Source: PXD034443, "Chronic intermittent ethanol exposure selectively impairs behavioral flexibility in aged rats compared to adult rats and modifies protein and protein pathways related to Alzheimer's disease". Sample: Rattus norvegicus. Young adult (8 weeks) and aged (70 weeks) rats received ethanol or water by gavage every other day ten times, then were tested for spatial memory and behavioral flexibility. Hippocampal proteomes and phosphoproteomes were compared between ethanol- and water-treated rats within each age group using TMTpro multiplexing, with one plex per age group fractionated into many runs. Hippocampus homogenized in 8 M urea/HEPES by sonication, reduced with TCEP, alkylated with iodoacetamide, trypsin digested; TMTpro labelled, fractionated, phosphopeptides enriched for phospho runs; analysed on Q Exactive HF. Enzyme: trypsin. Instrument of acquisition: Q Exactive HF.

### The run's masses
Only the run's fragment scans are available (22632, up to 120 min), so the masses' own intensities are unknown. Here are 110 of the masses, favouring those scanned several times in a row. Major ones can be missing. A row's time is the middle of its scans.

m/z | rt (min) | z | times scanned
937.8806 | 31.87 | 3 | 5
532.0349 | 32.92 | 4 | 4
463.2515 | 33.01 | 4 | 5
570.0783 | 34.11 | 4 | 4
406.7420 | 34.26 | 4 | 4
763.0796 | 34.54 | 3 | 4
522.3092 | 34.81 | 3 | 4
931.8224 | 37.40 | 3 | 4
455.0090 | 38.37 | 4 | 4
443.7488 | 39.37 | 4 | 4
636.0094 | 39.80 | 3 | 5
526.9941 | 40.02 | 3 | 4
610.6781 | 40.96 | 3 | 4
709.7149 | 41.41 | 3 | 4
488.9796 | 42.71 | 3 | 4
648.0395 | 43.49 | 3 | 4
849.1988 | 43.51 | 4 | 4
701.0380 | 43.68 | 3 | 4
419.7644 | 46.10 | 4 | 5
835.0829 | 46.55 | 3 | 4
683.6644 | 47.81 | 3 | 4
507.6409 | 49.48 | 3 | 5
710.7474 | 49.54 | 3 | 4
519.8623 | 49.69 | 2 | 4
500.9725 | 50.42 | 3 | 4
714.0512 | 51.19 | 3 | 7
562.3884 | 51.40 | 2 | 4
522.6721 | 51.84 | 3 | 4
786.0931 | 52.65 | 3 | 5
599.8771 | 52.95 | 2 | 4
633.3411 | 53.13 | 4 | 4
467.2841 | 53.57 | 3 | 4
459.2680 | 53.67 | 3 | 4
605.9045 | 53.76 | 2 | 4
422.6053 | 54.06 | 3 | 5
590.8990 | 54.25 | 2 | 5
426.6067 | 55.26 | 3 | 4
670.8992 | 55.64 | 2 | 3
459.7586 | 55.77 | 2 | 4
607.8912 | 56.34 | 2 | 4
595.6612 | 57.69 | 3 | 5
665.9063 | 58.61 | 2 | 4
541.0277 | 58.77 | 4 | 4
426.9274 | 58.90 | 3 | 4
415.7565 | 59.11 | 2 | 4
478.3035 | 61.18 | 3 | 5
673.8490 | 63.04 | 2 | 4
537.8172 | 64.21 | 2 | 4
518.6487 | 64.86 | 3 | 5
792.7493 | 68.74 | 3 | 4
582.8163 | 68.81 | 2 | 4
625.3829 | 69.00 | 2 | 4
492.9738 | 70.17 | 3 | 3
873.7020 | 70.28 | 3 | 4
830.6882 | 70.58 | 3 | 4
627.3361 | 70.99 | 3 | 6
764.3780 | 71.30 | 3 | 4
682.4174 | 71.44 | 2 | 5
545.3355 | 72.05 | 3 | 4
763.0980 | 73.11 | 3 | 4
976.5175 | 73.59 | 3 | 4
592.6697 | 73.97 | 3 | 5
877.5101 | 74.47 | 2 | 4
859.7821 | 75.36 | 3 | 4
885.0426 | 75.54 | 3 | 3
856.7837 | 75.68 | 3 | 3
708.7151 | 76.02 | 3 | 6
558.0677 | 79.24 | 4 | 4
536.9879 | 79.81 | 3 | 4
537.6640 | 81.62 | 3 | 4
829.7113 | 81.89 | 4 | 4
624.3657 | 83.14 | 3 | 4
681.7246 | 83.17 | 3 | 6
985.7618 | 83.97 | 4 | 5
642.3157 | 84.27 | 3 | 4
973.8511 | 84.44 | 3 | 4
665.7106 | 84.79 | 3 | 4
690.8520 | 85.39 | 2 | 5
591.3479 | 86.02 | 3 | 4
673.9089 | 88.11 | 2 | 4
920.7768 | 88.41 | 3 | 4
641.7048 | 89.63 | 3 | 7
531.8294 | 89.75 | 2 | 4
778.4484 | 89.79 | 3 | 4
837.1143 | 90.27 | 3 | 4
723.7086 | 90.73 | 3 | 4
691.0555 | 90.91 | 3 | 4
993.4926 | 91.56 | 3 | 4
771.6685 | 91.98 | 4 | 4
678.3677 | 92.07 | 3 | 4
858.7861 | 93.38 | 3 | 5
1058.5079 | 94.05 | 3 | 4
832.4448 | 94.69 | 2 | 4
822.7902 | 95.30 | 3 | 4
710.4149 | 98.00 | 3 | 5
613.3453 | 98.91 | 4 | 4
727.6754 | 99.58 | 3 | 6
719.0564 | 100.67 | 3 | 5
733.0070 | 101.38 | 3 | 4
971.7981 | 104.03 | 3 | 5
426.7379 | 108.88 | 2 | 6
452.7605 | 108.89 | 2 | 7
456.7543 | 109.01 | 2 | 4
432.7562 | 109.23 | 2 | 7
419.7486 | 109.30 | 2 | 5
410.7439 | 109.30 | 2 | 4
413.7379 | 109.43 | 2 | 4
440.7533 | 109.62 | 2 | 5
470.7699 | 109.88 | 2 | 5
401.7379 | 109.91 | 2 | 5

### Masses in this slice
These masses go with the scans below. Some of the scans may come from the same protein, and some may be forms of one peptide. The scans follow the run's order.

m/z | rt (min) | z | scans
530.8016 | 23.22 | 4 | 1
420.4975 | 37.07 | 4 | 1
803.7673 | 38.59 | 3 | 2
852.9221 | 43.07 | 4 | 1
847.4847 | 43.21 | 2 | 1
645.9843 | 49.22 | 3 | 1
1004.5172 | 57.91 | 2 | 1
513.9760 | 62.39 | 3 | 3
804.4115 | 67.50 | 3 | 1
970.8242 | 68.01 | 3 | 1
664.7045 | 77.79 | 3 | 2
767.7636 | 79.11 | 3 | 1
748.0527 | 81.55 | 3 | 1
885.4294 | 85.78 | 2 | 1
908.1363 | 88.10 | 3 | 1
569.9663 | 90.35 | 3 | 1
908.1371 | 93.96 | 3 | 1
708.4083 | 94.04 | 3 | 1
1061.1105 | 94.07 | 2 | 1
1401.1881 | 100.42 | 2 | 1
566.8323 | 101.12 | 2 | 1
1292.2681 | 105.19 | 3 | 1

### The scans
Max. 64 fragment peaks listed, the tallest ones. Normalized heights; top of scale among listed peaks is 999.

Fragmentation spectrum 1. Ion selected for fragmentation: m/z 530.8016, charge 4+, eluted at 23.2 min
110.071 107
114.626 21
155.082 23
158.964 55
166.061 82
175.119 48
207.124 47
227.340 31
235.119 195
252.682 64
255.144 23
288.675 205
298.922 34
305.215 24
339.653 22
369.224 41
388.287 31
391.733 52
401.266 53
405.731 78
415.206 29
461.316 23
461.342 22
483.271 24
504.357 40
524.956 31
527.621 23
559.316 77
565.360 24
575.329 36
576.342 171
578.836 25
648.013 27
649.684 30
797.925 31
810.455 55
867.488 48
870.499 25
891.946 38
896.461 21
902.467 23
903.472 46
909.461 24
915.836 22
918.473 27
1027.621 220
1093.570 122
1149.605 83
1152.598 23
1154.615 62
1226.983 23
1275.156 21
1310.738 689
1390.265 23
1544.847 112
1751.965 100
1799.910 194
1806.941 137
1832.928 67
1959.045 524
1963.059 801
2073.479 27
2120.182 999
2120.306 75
Peak assignments: 175.119 = y1, 369.224 = y3, 401.266 = y4++, 1027.621 = y6, 578.836 = y7++, 1310.738 = y9, 483.271 = y10+++, 1544.847 = y11, 461.316 = b1, 576.342 = b2, 288.675 = b2++, 810.455 = b4, 405.731 = b4++, 1093.570 = b7, 1751.965 = b10, 255.144 = y2-NH3, 559.316 = b2-NH3, 867.488 = b10-H2O++, 2120.182 = precursor, 110.071 = immonium H, 305.215 = whole tag
Peptide matches:
* [TMTpro]-RDPHPGEPEK[TMTpro]PPR | 99%
Source protein: Myelin expression factor 2 (Myef2, A0A0G2K402)

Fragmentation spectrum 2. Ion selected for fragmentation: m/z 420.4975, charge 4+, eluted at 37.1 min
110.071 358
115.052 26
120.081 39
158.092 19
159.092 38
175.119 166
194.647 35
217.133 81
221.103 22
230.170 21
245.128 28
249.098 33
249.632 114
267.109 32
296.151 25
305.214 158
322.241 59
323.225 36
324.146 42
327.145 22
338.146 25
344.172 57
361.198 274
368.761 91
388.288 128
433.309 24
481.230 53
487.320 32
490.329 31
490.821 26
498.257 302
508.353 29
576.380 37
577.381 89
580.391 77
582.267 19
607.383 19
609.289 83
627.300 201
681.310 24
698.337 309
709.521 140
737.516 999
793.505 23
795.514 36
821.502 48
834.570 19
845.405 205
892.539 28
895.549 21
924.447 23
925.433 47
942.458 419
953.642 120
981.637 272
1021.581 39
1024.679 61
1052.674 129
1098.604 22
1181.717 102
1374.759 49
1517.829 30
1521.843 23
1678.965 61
Peak assignments: 175.119 = y1, 361.198 = y2, 498.257 = y3, 249.632 = y3++, 627.300 = y4, 698.337 = y5, 845.405 = y6, 942.458 = y7, 737.516 = b1, 834.570 = b2, 981.637 = b3, 1052.674 = b4, 1181.717 = b5, 158.092 = y1-NH3, 344.172 = y2-NH3, 481.230 = y3-NH3, 609.289 = y4-H2O, 681.310 = y5-NH3, 924.447 = y7-H2O, 925.433 = y7-NH3, 709.521 = a1, 953.642 = a3, 1024.679 = a4, 1678.965 = precursor, 217.133 = internal PF-CO, 245.128 = internal PF, 249.098 = internal EH-H2O, 267.109 = internal EH, 296.151 = internal HW-CO, 324.146 = internal HW, 338.146 = internal AEH, 582.267 = internal PFAEH, 110.071 = immonium H, 120.081 = immonium F, 159.092 = immonium W, 305.214 = whole tag
Peptide matches:
* [TMTpro]-K[TMTpro]PFAEHWR | 99%
Source protein: Succinate dehydrogenase [ubiquinone] flavoprotein subunit, mitochondrial (Sdha, Q920L2)

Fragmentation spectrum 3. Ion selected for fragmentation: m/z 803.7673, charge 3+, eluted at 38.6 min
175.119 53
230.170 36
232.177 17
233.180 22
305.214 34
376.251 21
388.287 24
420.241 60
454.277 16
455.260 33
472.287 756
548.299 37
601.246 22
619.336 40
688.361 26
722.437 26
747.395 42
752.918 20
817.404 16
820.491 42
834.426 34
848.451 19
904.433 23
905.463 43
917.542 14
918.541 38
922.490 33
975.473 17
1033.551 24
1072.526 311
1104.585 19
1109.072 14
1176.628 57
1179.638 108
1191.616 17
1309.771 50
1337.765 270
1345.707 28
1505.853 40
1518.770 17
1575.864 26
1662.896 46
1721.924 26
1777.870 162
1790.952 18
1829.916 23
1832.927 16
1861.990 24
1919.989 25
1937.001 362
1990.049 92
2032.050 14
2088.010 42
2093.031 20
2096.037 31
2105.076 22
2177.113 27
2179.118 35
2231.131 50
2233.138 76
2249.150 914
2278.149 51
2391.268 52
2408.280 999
Peak assignments: 175.119 = y1, 472.287 = y4, 688.361 = y6, 817.404 = y7, 904.433 = y8, 975.473 = y9, 1072.526 = y10, 752.918 = y11++, 1575.864 = y12, 1662.896 = y13, 1790.952 = y14, 1861.990 = y15, 1990.049 = y17, 420.241 = b1, 548.299 = b3, 619.336 = b4, 747.395 = b5, 834.426 = b6, 905.463 = b7, 1337.765 = b8, 1505.853 = b10, 1721.924 = b12, 454.277 = y4-H2O, 455.260 = y4-NH3, 922.490 = y15-H2O++, 1919.989 = b14-H2O, 1309.771 = a8, 601.246 = internal PASETD, 305.214 = whole tag
Peptide matches:
* [TMTpro]-DGAAQSAK[TMTpro]PASETDPLSR | 99%
Source protein: E3 ubiquitin-protein ligase RNF114 (Rnf114, Q6J2U6)

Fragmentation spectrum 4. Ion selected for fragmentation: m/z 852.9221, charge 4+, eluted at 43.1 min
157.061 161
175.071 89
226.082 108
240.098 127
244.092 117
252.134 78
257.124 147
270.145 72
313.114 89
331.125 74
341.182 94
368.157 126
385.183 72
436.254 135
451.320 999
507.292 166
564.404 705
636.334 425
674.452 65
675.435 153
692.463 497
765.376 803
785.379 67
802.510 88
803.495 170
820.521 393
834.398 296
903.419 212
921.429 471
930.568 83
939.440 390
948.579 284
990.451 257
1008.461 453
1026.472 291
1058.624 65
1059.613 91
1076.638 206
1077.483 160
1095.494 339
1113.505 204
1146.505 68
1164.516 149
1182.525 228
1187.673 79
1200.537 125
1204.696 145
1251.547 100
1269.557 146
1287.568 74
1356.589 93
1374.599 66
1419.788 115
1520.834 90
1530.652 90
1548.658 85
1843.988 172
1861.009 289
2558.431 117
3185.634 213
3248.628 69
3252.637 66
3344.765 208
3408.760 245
Peak assignments: 451.320 = y1, 564.404 = y2, 692.463 = y3, 820.521 = y4, 948.579 = y5, 1076.638 = y6, 1204.696 = y7, 1419.788 = y9, 1520.834 = y10, 1861.009 = y14, 436.254 = b1, 507.292 = b2, 636.334 = b3, 765.376 = b4, 939.440 = b6, 1026.472 = b7, 1113.505 = b8, 1200.537 = b9, 1287.568 = b10, 1374.599 = b11, 1548.658 = b13, 674.452 = y3-H2O, 675.435 = y3-NH3, 802.510 = y4-H2O, 803.495 = y4-NH3, 1059.613 = y6-NH3, 1187.673 = y7-NH3, 1843.988 = y14-NH3, 834.398 = b5-H2O, 921.429 = b6-H2O, 1008.461 = b7-H2O, 1095.494 = b8-H2O, 1182.525 = b9-H2O, 1269.557 = b10-H2O, 1356.589 = b11-H2O, 1530.652 = b13-H2O, 157.061 = internal SS-H2O, 175.071 = internal SS, 252.134 = internal PTA-H2O, 257.124 = internal QQ, 270.145 = internal PTA, 341.182 = internal PTAA, 385.183 = internal QQQ
Peptide matches:
* [TMTpro]-MAEESSSSSSSSSPTAATSQQQQQQLK[TMTpro] | 99%
Source protein: Cullin-4B (Cul4b, A6JMK5)

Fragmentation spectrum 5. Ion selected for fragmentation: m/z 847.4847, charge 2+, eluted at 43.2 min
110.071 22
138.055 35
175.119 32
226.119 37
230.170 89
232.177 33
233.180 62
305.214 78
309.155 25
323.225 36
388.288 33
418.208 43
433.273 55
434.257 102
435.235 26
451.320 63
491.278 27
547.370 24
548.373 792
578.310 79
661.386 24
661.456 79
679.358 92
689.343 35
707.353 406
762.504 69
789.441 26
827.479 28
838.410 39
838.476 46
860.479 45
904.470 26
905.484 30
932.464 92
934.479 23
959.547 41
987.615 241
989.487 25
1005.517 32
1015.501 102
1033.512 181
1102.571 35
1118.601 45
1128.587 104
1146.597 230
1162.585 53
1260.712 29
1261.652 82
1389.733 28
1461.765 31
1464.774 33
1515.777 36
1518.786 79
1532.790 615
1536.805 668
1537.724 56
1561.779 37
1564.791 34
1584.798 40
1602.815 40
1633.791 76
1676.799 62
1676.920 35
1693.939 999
Peak assignments: 451.320 = y1, 548.373 = y2, 661.456 = y3, 762.504 = y4, 987.615 = y6, 1260.712 = y9, 434.257 = b1, 491.278 = b2, 578.310 = b3, 707.353 = b4, 932.464 = b6, 1033.512 = b7, 1146.597 = b8, 689.343 = b4-H2O, 1015.501 = b7-H2O, 1128.587 = b8-H2O, 679.358 = a4, 904.470 = a6, 1005.517 = a7, 1118.601 = a8, 838.476 = precursor-H2O++, 305.214 = whole tag
Peptide matches:
* [TMTpro]-EGSEPQTLPK[TMTpro] | 99%
Source protein: Calpastatin (Cast, P27321)
Probable co-eluting peptide: [TMTpro]-QVEQAVQTAPYR, 2+, precursor 847.46. Ions: 175.119 = y1, 435.235 = y3, 661.386 = b3, 789.441 = b4, 860.479 = b5, 905.484 = y8, 959.547 = b6, 1162.585 = y10, 1261.652 = y11

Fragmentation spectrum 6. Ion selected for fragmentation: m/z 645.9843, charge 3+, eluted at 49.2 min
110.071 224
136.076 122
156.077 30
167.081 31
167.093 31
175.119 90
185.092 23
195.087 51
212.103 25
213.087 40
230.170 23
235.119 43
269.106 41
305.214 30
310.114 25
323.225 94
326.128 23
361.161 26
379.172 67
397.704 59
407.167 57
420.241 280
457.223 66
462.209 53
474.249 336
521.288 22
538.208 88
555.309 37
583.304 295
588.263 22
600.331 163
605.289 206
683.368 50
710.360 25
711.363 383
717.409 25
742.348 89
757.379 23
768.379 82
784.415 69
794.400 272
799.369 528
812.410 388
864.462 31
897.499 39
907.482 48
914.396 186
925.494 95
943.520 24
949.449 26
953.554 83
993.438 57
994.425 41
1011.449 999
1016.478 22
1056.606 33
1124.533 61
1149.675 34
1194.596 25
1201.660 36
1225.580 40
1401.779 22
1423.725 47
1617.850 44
Peak assignments: 175.119 = y1, 474.249 = y4, 605.289 = y5, 742.348 = y6, 799.369 = y7, 914.396 = y8, 1011.449 = y9, 1124.533 = y10, 1225.580 = y11, 420.241 = b1, 583.304 = b2, 711.363 = b3, 812.410 = b4, 925.494 = b5, 1194.596 = b8, 457.223 = y4-NH3, 588.263 = y5-NH3, 993.438 = y9-H2O, 994.425 = y9-NH3, 794.400 = b4-H2O, 907.482 = b5-H2O, 555.309 = a2, 683.368 = a3, 784.415 = a4, 897.499 = a5, 167.093 = internal GH-CO, 185.092 = internal PD-CO, 195.087 = internal GH, 213.087 = internal PD, 269.106 = internal HM, 310.114 = internal DGH, 326.128 = internal GHM, 407.167 = internal PDGH, 538.208 = internal PDGHM, 110.071 = immonium H, 136.076 = immonium Y, 305.214 = whole tag
Peptide matches:
* [TMTpro]-DYQTLPDGHMPAMR | 99%
Source protein: Actin-binding LIM protein 1 (Ablim1, A0A8I5Y6A1)

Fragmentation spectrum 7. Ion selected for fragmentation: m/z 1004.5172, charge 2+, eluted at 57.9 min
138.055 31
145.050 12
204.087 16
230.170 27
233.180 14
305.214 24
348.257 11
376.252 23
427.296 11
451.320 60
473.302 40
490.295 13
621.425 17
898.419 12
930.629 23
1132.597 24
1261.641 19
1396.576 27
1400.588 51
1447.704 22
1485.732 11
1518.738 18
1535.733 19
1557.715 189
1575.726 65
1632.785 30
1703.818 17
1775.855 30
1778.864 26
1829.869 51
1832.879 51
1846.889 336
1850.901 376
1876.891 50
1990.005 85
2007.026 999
Peak assignments: 451.320 = y1, 1132.597 = y7, 1261.641 = y8, 1447.704 = y10, 1518.738 = y11, 1632.785 = y12, 376.252 = b1, 490.295 = b2, 1557.715 = b12, 348.257 = a1, 305.214 = whole tag
Peptide matches:
* [TMTpro]-ANAGEESVMNLDK[TMTpro] with a sodium ion in place of a proton (+21.982 Da); the site is not settled | 40%
Source protein: Succinate dehydrogenase [ubiquinone] flavoprotein subunit, mitochondrial (Sdha, Q920L2), if the peptide is right

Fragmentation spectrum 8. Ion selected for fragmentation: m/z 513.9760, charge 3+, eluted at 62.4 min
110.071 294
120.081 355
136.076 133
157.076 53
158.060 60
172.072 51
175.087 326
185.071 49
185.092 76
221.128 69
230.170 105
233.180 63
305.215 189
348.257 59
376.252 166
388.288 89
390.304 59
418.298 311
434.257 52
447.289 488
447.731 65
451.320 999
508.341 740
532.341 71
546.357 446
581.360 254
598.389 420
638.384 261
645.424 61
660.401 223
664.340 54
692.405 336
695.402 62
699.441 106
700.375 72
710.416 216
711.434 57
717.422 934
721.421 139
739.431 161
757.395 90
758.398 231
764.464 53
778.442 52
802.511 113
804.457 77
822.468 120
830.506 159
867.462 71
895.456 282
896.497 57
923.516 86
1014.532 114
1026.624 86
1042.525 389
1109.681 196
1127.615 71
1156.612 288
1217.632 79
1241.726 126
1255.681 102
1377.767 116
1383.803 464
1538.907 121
Peak assignments: none made
Peptide matches: none found

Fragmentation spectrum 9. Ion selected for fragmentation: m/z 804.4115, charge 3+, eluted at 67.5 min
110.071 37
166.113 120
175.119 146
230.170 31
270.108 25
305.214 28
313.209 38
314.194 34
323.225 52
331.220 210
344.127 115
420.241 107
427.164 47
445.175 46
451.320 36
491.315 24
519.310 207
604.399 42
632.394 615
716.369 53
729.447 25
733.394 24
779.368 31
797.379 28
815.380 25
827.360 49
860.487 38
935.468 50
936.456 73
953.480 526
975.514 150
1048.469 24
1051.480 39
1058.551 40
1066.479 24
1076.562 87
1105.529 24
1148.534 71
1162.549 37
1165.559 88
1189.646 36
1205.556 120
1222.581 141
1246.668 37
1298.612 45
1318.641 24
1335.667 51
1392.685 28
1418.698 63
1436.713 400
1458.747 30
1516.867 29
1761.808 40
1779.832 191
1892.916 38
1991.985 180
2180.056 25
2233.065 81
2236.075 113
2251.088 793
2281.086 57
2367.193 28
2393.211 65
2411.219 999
Peak assignments: 175.119 = y1, 331.220 = y2, 166.113 = y2++, 733.394 = y6, 953.480 = y8, 1165.559 = y10, 1222.581 = y11, 1335.667 = y12, 1436.713 = y13, 1779.832 = y16, 1892.916 = y17, 1991.985 = y18, 420.241 = b1, 519.310 = b2, 632.394 = b3, 729.447 = b4, 860.487 = b5, 975.514 = b6, 1076.562 = b7, 1189.646 = b8, 1246.668 = b9, 1458.747 = b11, 313.209 = y2-H2O, 314.194 = y2-NH3, 716.369 = y6-NH3, 935.468 = y8-H2O, 936.456 = y8-NH3, 1051.480 = y9-NH3, 1148.534 = y10-NH3, 1205.556 = y11-NH3, 1318.641 = y12-NH3, 1418.698 = y13-H2O, 1761.808 = y16-H2O, 1058.551 = b7-H2O, 491.315 = a2, 604.399 = a3, 2411.219 = precursor, 270.108 = internal GPD, 344.127 = internal PMD, 445.175 = internal PMDT, 305.214 = whole tag
Peptide matches:
* [TMTpro]-DVIPMDTLGPDGYSTVDRR | 99%
Source protein: Splicing regulator ARVCF (Arvcf, B4F7F3)

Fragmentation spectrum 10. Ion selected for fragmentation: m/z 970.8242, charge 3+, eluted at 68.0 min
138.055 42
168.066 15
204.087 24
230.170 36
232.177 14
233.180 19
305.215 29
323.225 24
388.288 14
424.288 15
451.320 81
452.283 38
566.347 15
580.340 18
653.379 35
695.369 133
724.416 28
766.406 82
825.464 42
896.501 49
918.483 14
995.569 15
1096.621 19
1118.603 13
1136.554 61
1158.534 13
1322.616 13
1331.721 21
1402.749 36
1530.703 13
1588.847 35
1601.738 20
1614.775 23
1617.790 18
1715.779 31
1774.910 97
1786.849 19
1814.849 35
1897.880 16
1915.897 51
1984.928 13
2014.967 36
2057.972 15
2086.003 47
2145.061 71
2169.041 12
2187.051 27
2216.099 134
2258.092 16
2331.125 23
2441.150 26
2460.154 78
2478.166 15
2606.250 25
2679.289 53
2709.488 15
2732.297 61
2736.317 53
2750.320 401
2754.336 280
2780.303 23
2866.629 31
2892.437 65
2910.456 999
Peak assignments: none made
Peptide matches: no peptide assigned

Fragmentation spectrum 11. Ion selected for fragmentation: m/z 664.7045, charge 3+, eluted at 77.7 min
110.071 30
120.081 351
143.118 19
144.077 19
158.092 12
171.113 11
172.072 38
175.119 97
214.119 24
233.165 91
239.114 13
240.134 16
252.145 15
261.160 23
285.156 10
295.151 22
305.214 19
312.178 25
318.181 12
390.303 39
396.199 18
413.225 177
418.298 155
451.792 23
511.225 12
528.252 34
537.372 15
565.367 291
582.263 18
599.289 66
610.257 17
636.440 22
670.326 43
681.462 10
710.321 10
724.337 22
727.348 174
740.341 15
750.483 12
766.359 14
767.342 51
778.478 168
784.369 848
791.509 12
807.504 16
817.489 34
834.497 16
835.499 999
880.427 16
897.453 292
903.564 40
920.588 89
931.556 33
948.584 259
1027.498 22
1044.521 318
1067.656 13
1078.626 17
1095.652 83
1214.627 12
Peak assignments: 175.119 = y1, 312.178 = y2, 413.225 = y3, 528.252 = y4, 599.289 = y5, 670.326 = y6, 727.348 = y7, 784.369 = y8, 897.453 = y9, 1044.521 = y10, 1214.627 = y12, 418.298 = b1, 565.367 = b2, 778.478 = b4, 835.499 = b5, 948.584 = b6, 1095.652 = b7, 158.092 = y1-NH3, 295.151 = y2-NH3, 396.199 = y3-NH3, 511.225 = y4-NH3, 582.263 = y5-NH3, 710.321 = y7-NH3, 766.359 = y8-H2O, 767.342 = y8-NH3, 880.427 = y9-NH3, 1027.498 = y10-NH3, 817.489 = b5-H2O, 931.556 = b6-NH3, 1078.626 = b7-NH3, 390.303 = a1, 537.372 = a2, 636.440 = a3, 750.483 = a4, 807.504 = a5, 920.588 = a6, 1067.656 = a7, 143.118 = internal GI-CO, 144.077 = internal NG-CO, 171.113 = internal GI, 172.072 = internal NG, 214.119 = internal VN, 233.165 = internal IF-CO, 239.114 = internal TH, 261.160 = internal IF, 285.156 = internal NGI, 318.181 = internal GIF, 110.071 = immonium H, 120.081 = immonium F, 305.214 = whole tag
Peptide matches:
* [TMTpro]-IFVNGIFIGGAADTHR | 99%
Source protein: Glutaredoxin-2, mitochondrial (Glrx2, Q6AXW1)

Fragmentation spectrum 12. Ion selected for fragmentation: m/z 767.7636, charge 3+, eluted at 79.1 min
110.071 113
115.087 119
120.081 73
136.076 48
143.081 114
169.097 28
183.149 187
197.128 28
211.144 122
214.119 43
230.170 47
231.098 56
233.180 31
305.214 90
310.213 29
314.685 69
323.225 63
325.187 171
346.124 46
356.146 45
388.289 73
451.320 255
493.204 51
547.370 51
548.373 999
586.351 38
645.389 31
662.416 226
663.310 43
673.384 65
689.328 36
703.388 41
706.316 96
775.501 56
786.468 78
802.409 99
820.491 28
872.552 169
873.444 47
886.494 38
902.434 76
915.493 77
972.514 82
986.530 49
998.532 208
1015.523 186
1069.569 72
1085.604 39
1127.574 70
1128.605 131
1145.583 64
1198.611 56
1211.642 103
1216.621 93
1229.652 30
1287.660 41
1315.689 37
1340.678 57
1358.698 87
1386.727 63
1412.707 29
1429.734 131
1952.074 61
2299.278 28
Peak assignments: 451.320 = y1, 802.409 = y4, 873.444 = y5, 1229.652 = y8, 1358.698 = y9, 1211.642 = y8-H2O, 1340.678 = y9-H2O, 305.214 = whole tag
Peptide matches:
* [TMTpro]-IRQLQEREAAAEEK[TMTpro] with a sodium ion in place of a proton (+21.982 Da); the site is not settled | 40%
Source protein: Mitotic arrest deficient 1 like 1 (Mad1l1, A0A8I6A596), if the peptide is right

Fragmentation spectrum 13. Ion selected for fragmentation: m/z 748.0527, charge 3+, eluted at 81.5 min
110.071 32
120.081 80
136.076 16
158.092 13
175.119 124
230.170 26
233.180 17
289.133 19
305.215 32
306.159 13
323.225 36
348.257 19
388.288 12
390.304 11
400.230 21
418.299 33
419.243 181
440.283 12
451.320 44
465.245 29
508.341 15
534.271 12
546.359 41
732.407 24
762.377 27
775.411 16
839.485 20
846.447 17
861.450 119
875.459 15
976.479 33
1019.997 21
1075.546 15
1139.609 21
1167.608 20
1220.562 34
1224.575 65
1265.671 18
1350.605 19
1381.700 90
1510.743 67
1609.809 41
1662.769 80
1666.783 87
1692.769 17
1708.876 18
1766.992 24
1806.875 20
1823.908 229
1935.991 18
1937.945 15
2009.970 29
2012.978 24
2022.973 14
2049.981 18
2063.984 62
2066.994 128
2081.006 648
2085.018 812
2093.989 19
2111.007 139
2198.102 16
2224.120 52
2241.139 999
Peak assignments: none made
Peptide matches: unidentified

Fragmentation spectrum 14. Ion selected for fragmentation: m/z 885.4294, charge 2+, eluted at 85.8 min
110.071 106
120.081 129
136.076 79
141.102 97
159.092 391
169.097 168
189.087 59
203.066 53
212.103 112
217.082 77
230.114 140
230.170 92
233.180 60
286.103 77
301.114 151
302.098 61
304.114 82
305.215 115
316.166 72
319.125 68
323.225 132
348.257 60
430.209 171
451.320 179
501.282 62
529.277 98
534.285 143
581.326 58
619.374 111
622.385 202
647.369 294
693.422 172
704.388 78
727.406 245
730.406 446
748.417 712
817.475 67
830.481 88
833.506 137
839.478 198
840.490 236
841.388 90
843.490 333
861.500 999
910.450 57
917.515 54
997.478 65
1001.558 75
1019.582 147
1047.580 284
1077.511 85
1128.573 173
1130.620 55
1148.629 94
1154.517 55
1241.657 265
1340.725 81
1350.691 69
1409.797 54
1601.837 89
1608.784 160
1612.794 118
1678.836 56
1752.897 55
Peak assignments: 319.125 = y3, 534.285 = b2, 647.369 = b3, 748.417 = b4, 861.500 = b5, 1047.580 = b6, 1148.629 = b7, 1350.691 = b9, 301.114 = y3-H2O, 302.098 = y3-NH3, 730.406 = b4-H2O, 843.490 = b5-H2O, 1130.620 = b7-H2O, 619.374 = a3, 833.506 = a5, 1019.582 = a6, 189.087 = internal TS, 203.066 = internal SD, 212.103 = internal TQ-H2O, 217.082 = internal DT, 230.114 = internal TQ, 286.103 = internal TSD-H2O, 304.114 = internal TSD, 159.092 = immonium W, 305.215 = whole tag
Peptide matches:
* [TMTpro]-DNLTLWTSDTQGD | 99%
Source protein: 14-3-3 protein zeta/delta (Ywhaz, P63102)

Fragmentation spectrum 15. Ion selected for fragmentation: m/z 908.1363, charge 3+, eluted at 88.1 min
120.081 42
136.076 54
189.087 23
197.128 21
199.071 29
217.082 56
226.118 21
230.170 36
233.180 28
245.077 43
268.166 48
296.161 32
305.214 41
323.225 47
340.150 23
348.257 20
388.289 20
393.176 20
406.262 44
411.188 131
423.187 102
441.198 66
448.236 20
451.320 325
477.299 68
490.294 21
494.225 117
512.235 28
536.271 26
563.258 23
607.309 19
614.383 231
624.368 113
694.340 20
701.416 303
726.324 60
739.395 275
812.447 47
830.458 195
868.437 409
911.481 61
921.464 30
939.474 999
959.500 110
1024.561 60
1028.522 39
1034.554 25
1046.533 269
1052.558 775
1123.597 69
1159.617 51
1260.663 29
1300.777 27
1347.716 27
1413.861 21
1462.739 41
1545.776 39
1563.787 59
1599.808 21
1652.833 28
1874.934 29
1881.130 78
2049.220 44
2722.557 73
Peak assignments: 451.320 = y1, 614.383 = y2, 701.416 = y3, 830.458 = y4, 959.500 = y5, 1046.533 = y6, 1159.617 = y7, 1260.663 = y8, 1599.808 = y11, 406.262 = b1, 477.299 = b2, 624.368 = b3, 739.395 = b4, 868.437 = b5, 939.474 = b6, 1052.558 = b7, 1123.597 = b8, 1347.716 = b10, 1462.739 = b11, 1563.787 = b12, 812.447 = y4-H2O, 1028.522 = y6-H2O, 1652.833 = y12-H2O, 921.464 = b6-H2O, 1034.554 = b7-H2O, 1545.776 = b12-H2O, 1874.934 = b15-H2O, 911.481 = a6, 1024.561 = a7, 189.087 = internal DT-CO, 199.071 = internal DT-H2O, 217.082 = internal DT, 245.077 = internal DE, 296.161 = internal IAE[Dehydrated], 340.150 = internal E[Dehydrated]LD, 411.188 = internal AE[Dehydrated]LD, 441.198 = internal E[Dehydrated]LDT, 120.081 = immonium F, 136.076 = immonium Y, 305.214 = whole tag
Peptide matches:
* [TMTpro]-TAFDEAIAE[Dehydrated]LDTLSEESYK[TMTpro] | 70%
* [TMTpro]-TAFDEAIAELD[Dehydrated]TLSEESYK[TMTpro] | 15%
Source protein: 14-3-3 protein zeta/delta (Ywhaz, P63102)

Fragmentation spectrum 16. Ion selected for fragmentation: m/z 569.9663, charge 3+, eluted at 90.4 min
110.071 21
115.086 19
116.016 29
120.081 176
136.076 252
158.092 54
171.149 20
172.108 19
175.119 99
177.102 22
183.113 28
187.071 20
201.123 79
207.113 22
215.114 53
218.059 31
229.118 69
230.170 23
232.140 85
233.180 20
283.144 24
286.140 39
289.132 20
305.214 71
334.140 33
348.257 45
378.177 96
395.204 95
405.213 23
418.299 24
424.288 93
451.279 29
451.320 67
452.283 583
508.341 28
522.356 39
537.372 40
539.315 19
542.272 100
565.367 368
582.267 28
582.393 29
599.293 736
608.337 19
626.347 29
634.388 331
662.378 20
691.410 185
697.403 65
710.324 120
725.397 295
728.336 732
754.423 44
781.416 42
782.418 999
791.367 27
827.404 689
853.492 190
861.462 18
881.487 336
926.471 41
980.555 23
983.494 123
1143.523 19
Peak assignments: 175.119 = y1, 232.140 = y2, 395.204 = y3, 542.272 = y4, 599.293 = y5, 728.336 = y6, 827.404 = y7, 926.471 = y8, 983.494 = y9, 1143.523 = y10, 452.283 = b1, 565.367 = b2, 725.397 = b3, 782.418 = b4, 881.487 = b5, 980.555 = b6, 158.092 = y1-NH3, 215.114 = y2-NH3, 378.177 = y3-NH3, 582.267 = y5-NH3, 710.324 = y6-H2O, 424.288 = a1, 537.372 = a2, 697.403 = a3, 754.423 = a4, 853.492 = a5, 187.071 = internal EG, 201.123 = internal VE-CO, 218.059 = internal C[Carbamidomethyl]G, 229.118 = internal VE, 286.140 = internal VEG, 334.140 = internal EGF, 120.081 = immonium F, 136.076 = immonium Y, 305.214 = whole tag
Peptide matches:
* [TMTpro]-FLC[Carbamidomethyl]GVVEGFYGR | 99%
Source protein: Protein O-GlcNAcase (Oga, Q8VIJ5)

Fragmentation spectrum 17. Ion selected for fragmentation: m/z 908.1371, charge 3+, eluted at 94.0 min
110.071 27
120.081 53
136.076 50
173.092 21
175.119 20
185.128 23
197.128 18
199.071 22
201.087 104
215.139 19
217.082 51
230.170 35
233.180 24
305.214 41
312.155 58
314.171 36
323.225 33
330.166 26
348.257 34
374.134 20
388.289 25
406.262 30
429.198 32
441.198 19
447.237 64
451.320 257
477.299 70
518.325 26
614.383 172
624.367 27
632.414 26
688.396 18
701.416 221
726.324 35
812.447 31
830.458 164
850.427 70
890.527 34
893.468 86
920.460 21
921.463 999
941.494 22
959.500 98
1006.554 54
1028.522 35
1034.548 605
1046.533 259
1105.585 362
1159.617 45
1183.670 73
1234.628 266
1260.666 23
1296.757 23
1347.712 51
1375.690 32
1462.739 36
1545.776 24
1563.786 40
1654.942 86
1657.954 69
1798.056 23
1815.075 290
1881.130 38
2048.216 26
Peak assignments: 451.320 = y1, 614.383 = y2, 701.416 = y3, 830.458 = y4, 959.500 = y5, 1046.533 = y6, 1159.617 = y7, 1260.666 = y8, 1375.690 = y9, 406.262 = b1, 477.299 = b2, 624.367 = b3, 850.427 = b5, 921.463 = b6, 1034.548 = b7, 1105.585 = b8, 1234.628 = b9, 1347.712 = b10, 1462.739 = b11, 1563.786 = b12, 812.447 = y4-H2O, 941.494 = y5-H2O, 1028.522 = y6-H2O, 1545.776 = b12-H2O, 893.468 = a6, 1006.554 = a7, 173.092 = internal AE-CO, 185.128 = internal AI, 197.128 = internal TL-H2O, 199.071 = internal DT-H2O, 201.087 = internal AE, 215.139 = internal TL, 217.082 = internal DT, 312.155 = internal LDT-H2O, 314.171 = internal IAE, 330.166 = internal LDT, 374.134 = internal FDE[Dehydrated], 429.198 = internal AELD, 120.081 = immonium F, 136.076 = immonium Y, 305.214 = whole tag
Peptide matches:
* [TMTpro]-TAFDE[Dehydrated]AIAELDTLSEESYK[TMTpro] | 45%
* [TMTpro]-TAFD[Dehydrated]EAIAELDTLSEESYK[TMTpro] | 45%
Source protein: 14-3-3 protein zeta/delta (Ywhaz, P63102)

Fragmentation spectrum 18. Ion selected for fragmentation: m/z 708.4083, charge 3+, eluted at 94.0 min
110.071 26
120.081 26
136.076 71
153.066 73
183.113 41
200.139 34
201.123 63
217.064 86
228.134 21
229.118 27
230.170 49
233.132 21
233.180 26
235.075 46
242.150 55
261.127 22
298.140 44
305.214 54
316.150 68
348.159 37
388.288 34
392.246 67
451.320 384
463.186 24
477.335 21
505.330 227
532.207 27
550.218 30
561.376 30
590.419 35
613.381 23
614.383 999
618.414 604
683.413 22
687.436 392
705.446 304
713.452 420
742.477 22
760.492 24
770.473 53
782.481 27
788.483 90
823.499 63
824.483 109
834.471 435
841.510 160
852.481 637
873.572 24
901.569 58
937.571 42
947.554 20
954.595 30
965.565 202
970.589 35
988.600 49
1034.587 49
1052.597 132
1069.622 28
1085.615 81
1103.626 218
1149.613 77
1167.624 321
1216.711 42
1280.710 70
Peak assignments: 451.320 = y1, 614.383 = y2, 713.452 = y3, 841.510 = y4, 954.595 = y5, 1069.622 = y6, 392.246 = b1, 505.330 = b2, 618.414 = b3, 705.446 = b4, 852.481 = b5, 965.565 = b6, 1052.597 = b7, 1167.624 = b8, 1280.710 = b9, 823.499 = y4-H2O, 824.483 = y4-NH3, 937.571 = y5-NH3, 687.436 = b4-H2O, 788.483 = b5-CH4SO, 834.471 = b5-H2O, 901.569 = b6-CH4SO, 947.554 = b6-H2O, 988.600 = b7-CH4SO, 1034.587 = b7-H2O, 1103.626 = b8-CH4SO, 1149.613 = b8-H2O, 1216.711 = b9-CH4SO, 477.335 = a2, 590.419 = a3, 183.113 = internal LS-H2O, 200.139 = internal QV-CO, 201.123 = internal LS, 217.064 = internal SM[Oxidation]-H2O, 228.134 = internal QV, 229.118 = internal DL, 233.132 = internal M[Oxidation]L-CO, 235.075 = internal SM[Oxidation], 242.150 = internal LQ, 261.127 = internal M[Oxidation]L, 298.140 = internal LSD-H2O, 316.150 = internal LSD, 348.159 = internal LSM[Oxidation], 463.186 = internal M[Oxidation]LSD, 136.076 = immonium Y, 305.214 = whole tag
Peptide matches:
* [TMTpro]-SLLSM[Oxidation]LSDLQVYK[TMTpro] selected as M+2 | 99%
Source protein: a variant or close relative of Cullin-4B (Cul4b, A6JMK5)

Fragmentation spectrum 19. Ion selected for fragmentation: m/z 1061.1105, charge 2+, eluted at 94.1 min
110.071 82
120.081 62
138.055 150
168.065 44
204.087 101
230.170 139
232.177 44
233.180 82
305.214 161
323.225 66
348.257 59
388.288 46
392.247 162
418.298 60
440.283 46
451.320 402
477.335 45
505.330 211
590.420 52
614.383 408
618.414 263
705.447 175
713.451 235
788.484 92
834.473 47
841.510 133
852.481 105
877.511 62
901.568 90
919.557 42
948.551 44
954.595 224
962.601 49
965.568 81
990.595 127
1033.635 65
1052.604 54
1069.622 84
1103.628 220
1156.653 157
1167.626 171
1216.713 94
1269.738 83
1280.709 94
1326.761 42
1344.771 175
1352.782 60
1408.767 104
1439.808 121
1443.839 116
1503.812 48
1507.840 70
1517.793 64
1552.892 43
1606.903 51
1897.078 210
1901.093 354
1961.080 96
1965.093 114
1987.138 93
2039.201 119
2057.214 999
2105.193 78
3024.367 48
Peak assignments: 451.320 = y1, 614.383 = y2, 713.451 = y3, 841.510 = y4, 954.595 = y5, 1069.622 = y6, 1156.653 = y7, 1269.738 = y8, 1503.812 = y10, 392.247 = b1, 505.330 = b2, 618.414 = b3, 705.447 = b4, 852.481 = b5, 965.568 = b6, 1052.604 = b7, 1167.626 = b8, 1280.709 = b9, 1408.767 = b10, 1507.840 = b11, 1352.782 = y9-CH4SO, 1439.808 = y10-CH4SO, 1552.892 = y11-CH4SO, 788.484 = b5-CH4SO, 834.473 = b5-H2O, 901.568 = b6-CH4SO, 1103.628 = b8-CH4SO, 1216.713 = b9-CH4SO, 1344.771 = b10-CH4SO, 1443.839 = b11-CH4SO, 1606.903 = b12-CH4SO, 477.335 = a2, 590.420 = a3, 305.214 = whole tag
Peptide matches:
* [TMTpro]-SLLSM[Oxidation]LSDLQVYK[TMTpro] | 99%
Source protein: a variant or close relative of Cullin-4B (Cul4b, A6JMK5)

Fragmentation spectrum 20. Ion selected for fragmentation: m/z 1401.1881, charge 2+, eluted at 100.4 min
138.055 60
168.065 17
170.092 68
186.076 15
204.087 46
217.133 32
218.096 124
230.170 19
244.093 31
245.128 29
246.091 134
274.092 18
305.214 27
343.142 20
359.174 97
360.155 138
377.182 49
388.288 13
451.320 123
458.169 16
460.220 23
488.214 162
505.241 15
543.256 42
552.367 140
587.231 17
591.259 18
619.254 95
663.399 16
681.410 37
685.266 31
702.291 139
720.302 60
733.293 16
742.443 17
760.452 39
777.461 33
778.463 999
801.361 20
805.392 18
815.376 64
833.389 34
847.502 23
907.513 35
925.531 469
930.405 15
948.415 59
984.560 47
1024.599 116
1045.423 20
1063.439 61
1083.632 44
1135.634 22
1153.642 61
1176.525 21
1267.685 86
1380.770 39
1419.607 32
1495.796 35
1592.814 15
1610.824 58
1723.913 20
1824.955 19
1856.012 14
Peak assignments: 451.320 = y1, 552.367 = y2, 681.410 = y3, 778.463 = y4, 925.531 = y5, 1024.599 = y6, 1153.642 = y7, 1267.685 = y8, 1380.770 = y9, 1495.796 = y10, 1610.824 = y11, 1723.913 = y12, 1824.955 = y13, 246.091 = b2, 359.174 = b3, 663.399 = y3-H2O, 760.452 = y4-H2O, 907.513 = y5-H2O, 1135.634 = y7-H2O, 1592.814 = y11-H2O, 218.096 = a2, 217.133 = internal PF-CO, 244.093 = internal DQ, 245.128 = internal PF, 360.155 = internal PFD, 488.214 = internal PFDQ, 619.254 = internal PFDQM, 720.302 = internal PFDQMT, 305.214 = whole tag
Peptide matches:
* NMIPFDQMTIDDLNEVFPETK[TMTpro] | 99%
Source protein: ATP synthase peripheral stalk subunit d, mitochondrial (Atp5pd, P31399)

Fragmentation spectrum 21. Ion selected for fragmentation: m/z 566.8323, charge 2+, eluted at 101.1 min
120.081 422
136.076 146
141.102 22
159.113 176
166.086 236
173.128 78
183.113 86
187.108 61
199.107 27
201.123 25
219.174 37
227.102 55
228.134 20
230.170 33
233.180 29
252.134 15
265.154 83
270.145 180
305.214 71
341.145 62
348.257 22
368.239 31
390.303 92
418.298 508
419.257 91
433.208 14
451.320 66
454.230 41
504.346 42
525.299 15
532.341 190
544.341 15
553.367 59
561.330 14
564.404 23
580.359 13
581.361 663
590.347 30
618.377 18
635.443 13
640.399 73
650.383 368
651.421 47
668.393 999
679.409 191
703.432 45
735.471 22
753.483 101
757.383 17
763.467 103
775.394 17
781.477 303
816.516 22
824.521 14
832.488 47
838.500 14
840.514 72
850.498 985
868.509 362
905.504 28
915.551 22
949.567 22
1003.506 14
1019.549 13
Peak assignments: 166.086 = y1, 265.154 = y2, 418.298 = b1, 581.361 = b2, 668.393 = b3, 781.477 = b4, 868.509 = b5, 650.383 = b3-H2O, 763.467 = b4-H2O, 850.498 = b5-H2O, 949.567 = b6-H2O, 390.303 = a1, 553.367 = a2, 640.399 = a3, 753.483 = a4, 840.514 = a5, 159.113 = internal SV-CO, 173.128 = internal SL-CO, 183.113 = internal SL-H2O, 187.108 = internal SV, 201.123 = internal SL, 120.081 = immonium F, 136.076 = immonium Y, 305.214 = whole tag
Peptide matches:
* [TMTpro]-LYSLSVF | 70%
* [TMTpro]-IYSISVF | 25%
Source protein: Phospholipase A-2-activating protein (Plaa, P54319) (or a close relative)

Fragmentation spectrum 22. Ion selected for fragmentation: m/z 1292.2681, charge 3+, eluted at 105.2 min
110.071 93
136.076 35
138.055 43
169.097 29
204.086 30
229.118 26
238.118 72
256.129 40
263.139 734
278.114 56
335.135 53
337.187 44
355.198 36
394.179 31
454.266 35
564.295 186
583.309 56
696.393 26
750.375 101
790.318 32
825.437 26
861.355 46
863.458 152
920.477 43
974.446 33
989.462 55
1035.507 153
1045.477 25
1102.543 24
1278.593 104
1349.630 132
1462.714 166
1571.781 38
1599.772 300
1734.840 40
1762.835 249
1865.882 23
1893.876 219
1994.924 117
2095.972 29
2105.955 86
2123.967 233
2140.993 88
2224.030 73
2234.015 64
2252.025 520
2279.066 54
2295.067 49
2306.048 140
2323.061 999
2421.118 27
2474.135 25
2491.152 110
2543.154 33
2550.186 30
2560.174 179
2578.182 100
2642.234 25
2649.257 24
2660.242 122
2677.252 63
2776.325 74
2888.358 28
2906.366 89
Peak assignments: 263.139 = y2, 394.179 = y3, 564.295 = b3, 750.375 = b4, 863.458 = b5, 920.477 = b6, 1035.507 = b7, 1278.593 = b9, 1349.630 = b10, 1462.714 = b11, 1599.772 = b12, 1762.835 = b13, 1893.876 = b14, 1994.924 = b15, 2123.967 = b16, 2252.025 = b17, 2323.061 = b18, 2491.152 = b20, 2578.182 = b21, 2677.252 = b22, 2776.325 = b23, 2105.955 = b16-H2O, 2234.015 = b17-H2O, 2306.048 = b18-NH3, 2474.135 = b20-NH3, 2560.174 = b21-H2O, 2660.242 = b22-NH3, 2888.358 = b24-NH3, 1571.781 = a12, 1734.840 = a13, 1865.882 = a14, 2095.972 = a16, 2224.030 = a17, 2295.067 = a18, 2550.186 = a21, 2649.257 = a22, 169.097 = internal AP, 229.118 = internal VE, 238.118 = internal PAS-H2O, 256.129 = internal PAS, 278.114 = internal NY, 335.135 = internal NYG, 355.198 = internal PASV, 454.266 = internal PASVV, 583.309 = internal PASVVE, 110.071 = immonium H, 136.076 = immonium Y
Peptide matches:
* [TMTpro]-GSDWLGDQDAIHYMTEQAPASVVELENYGMPF | 99%
Source protein: Succinate dehydrogenase [ubiquinone] flavoprotein subunit, mitochondrial (Sdha, Q920L2)

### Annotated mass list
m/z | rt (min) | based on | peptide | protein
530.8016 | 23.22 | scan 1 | [TMTpro]-RDPHPGEPEK[TMTpro]PPR | Myef2
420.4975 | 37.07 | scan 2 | [TMTpro]-K[TMTpro]PFAEHWR | Sdha
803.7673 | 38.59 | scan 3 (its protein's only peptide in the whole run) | [TMTpro]-DGAAQSAK[TMTpro]PASETDPLSR | Rnf114 (rests on one peptide)
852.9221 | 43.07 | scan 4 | [TMTpro]-MAEESSSSSSSSSPTAATSQQQQQQLK[TMTpro] | Cul4b
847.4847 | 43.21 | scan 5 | [TMTpro]-EGSEPQTLPK[TMTpro] | Cast
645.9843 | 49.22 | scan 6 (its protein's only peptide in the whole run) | [TMTpro]-DYQTLPDGHMPAMR | Ablim1 (rests on one peptide)
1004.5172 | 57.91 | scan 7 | [TMTpro]-ANAGEESVMNLDK[TMTpro] + a sodium ion in place of a proton (+21.982 Da) (site open) (only a guess) | Sdha, if the peptide is right
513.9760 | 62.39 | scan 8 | unknown | -
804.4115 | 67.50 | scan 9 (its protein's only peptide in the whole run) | [TMTpro]-DVIPMDTLGPDGYSTVDRR | Arvcf (rests on one peptide)
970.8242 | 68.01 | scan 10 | unknown | -
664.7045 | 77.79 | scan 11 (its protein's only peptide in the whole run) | [TMTpro]-IFVNGIFIGGAADTHR | Glrx2 (rests on one peptide)
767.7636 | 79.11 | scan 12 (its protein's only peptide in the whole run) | [TMTpro]-IRQLQEREAAAEEK[TMTpro] + a sodium ion in place of a proton (+21.982 Da) (site open) (only a guess) | Mad1l1, if the peptide is right (rests on one peptide)
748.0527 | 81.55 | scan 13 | unknown | -
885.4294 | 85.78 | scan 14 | [TMTpro]-DNLTLWTSDTQGD | Ywhaz
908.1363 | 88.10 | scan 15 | [TMTpro]-TAFDEAIAE[Dehydrated]LDTLSEESYK[TMTpro] (site uncertain) | Ywhaz
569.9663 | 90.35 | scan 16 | [TMTpro]-FLC[Carbamidomethyl]GVVEGFYGR | Oga
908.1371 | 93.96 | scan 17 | [TMTpro]-TAFDE[Dehydrated]AIAELDTLSEESYK[TMTpro] (site uncertain) | Ywhaz
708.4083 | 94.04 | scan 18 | [TMTpro]-SLLSM[Oxidation]LSDLQVYK[TMTpro] selected as M+2 | a variant or close relative of Cul4b
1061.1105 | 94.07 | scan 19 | [TMTpro]-SLLSM[Oxidation]LSDLQVYK[TMTpro] | a variant or close relative of Cul4b
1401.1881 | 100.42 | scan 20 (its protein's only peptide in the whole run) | NMIPFDQMTIDDLNEVFPETK[TMTpro] | Atp5pd (rests on one peptide)
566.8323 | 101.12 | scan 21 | [TMTpro]-LYSLSVF (I or L uncertain) | Plaa (or a close relative)
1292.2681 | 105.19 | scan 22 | [TMTpro]-GSDWLGDQDAIHYMTEQAPASVVELENYGMPF | Sdha

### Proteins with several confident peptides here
- Scans 2 and 22: 2 peptides of Succinate dehydrogenase [ubiquinone] flavoprotein subunit, mitochondrial (Sdha, Q920L2). These scans cover residues 121-152 and 608-615 of its 656 residues. Scan 7 may belong here too.
- Scans 4, 18 and 19: 2 peptides of Cullin-4B (Cul4b, A6JMK5) or of its close relatives.
- Scans 14, 15 and 17: 2 peptides of 14-3-3 protein zeta/delta (Ywhaz, P63102). These scans cover residues 194-212 and 223-235 of its 245 residues.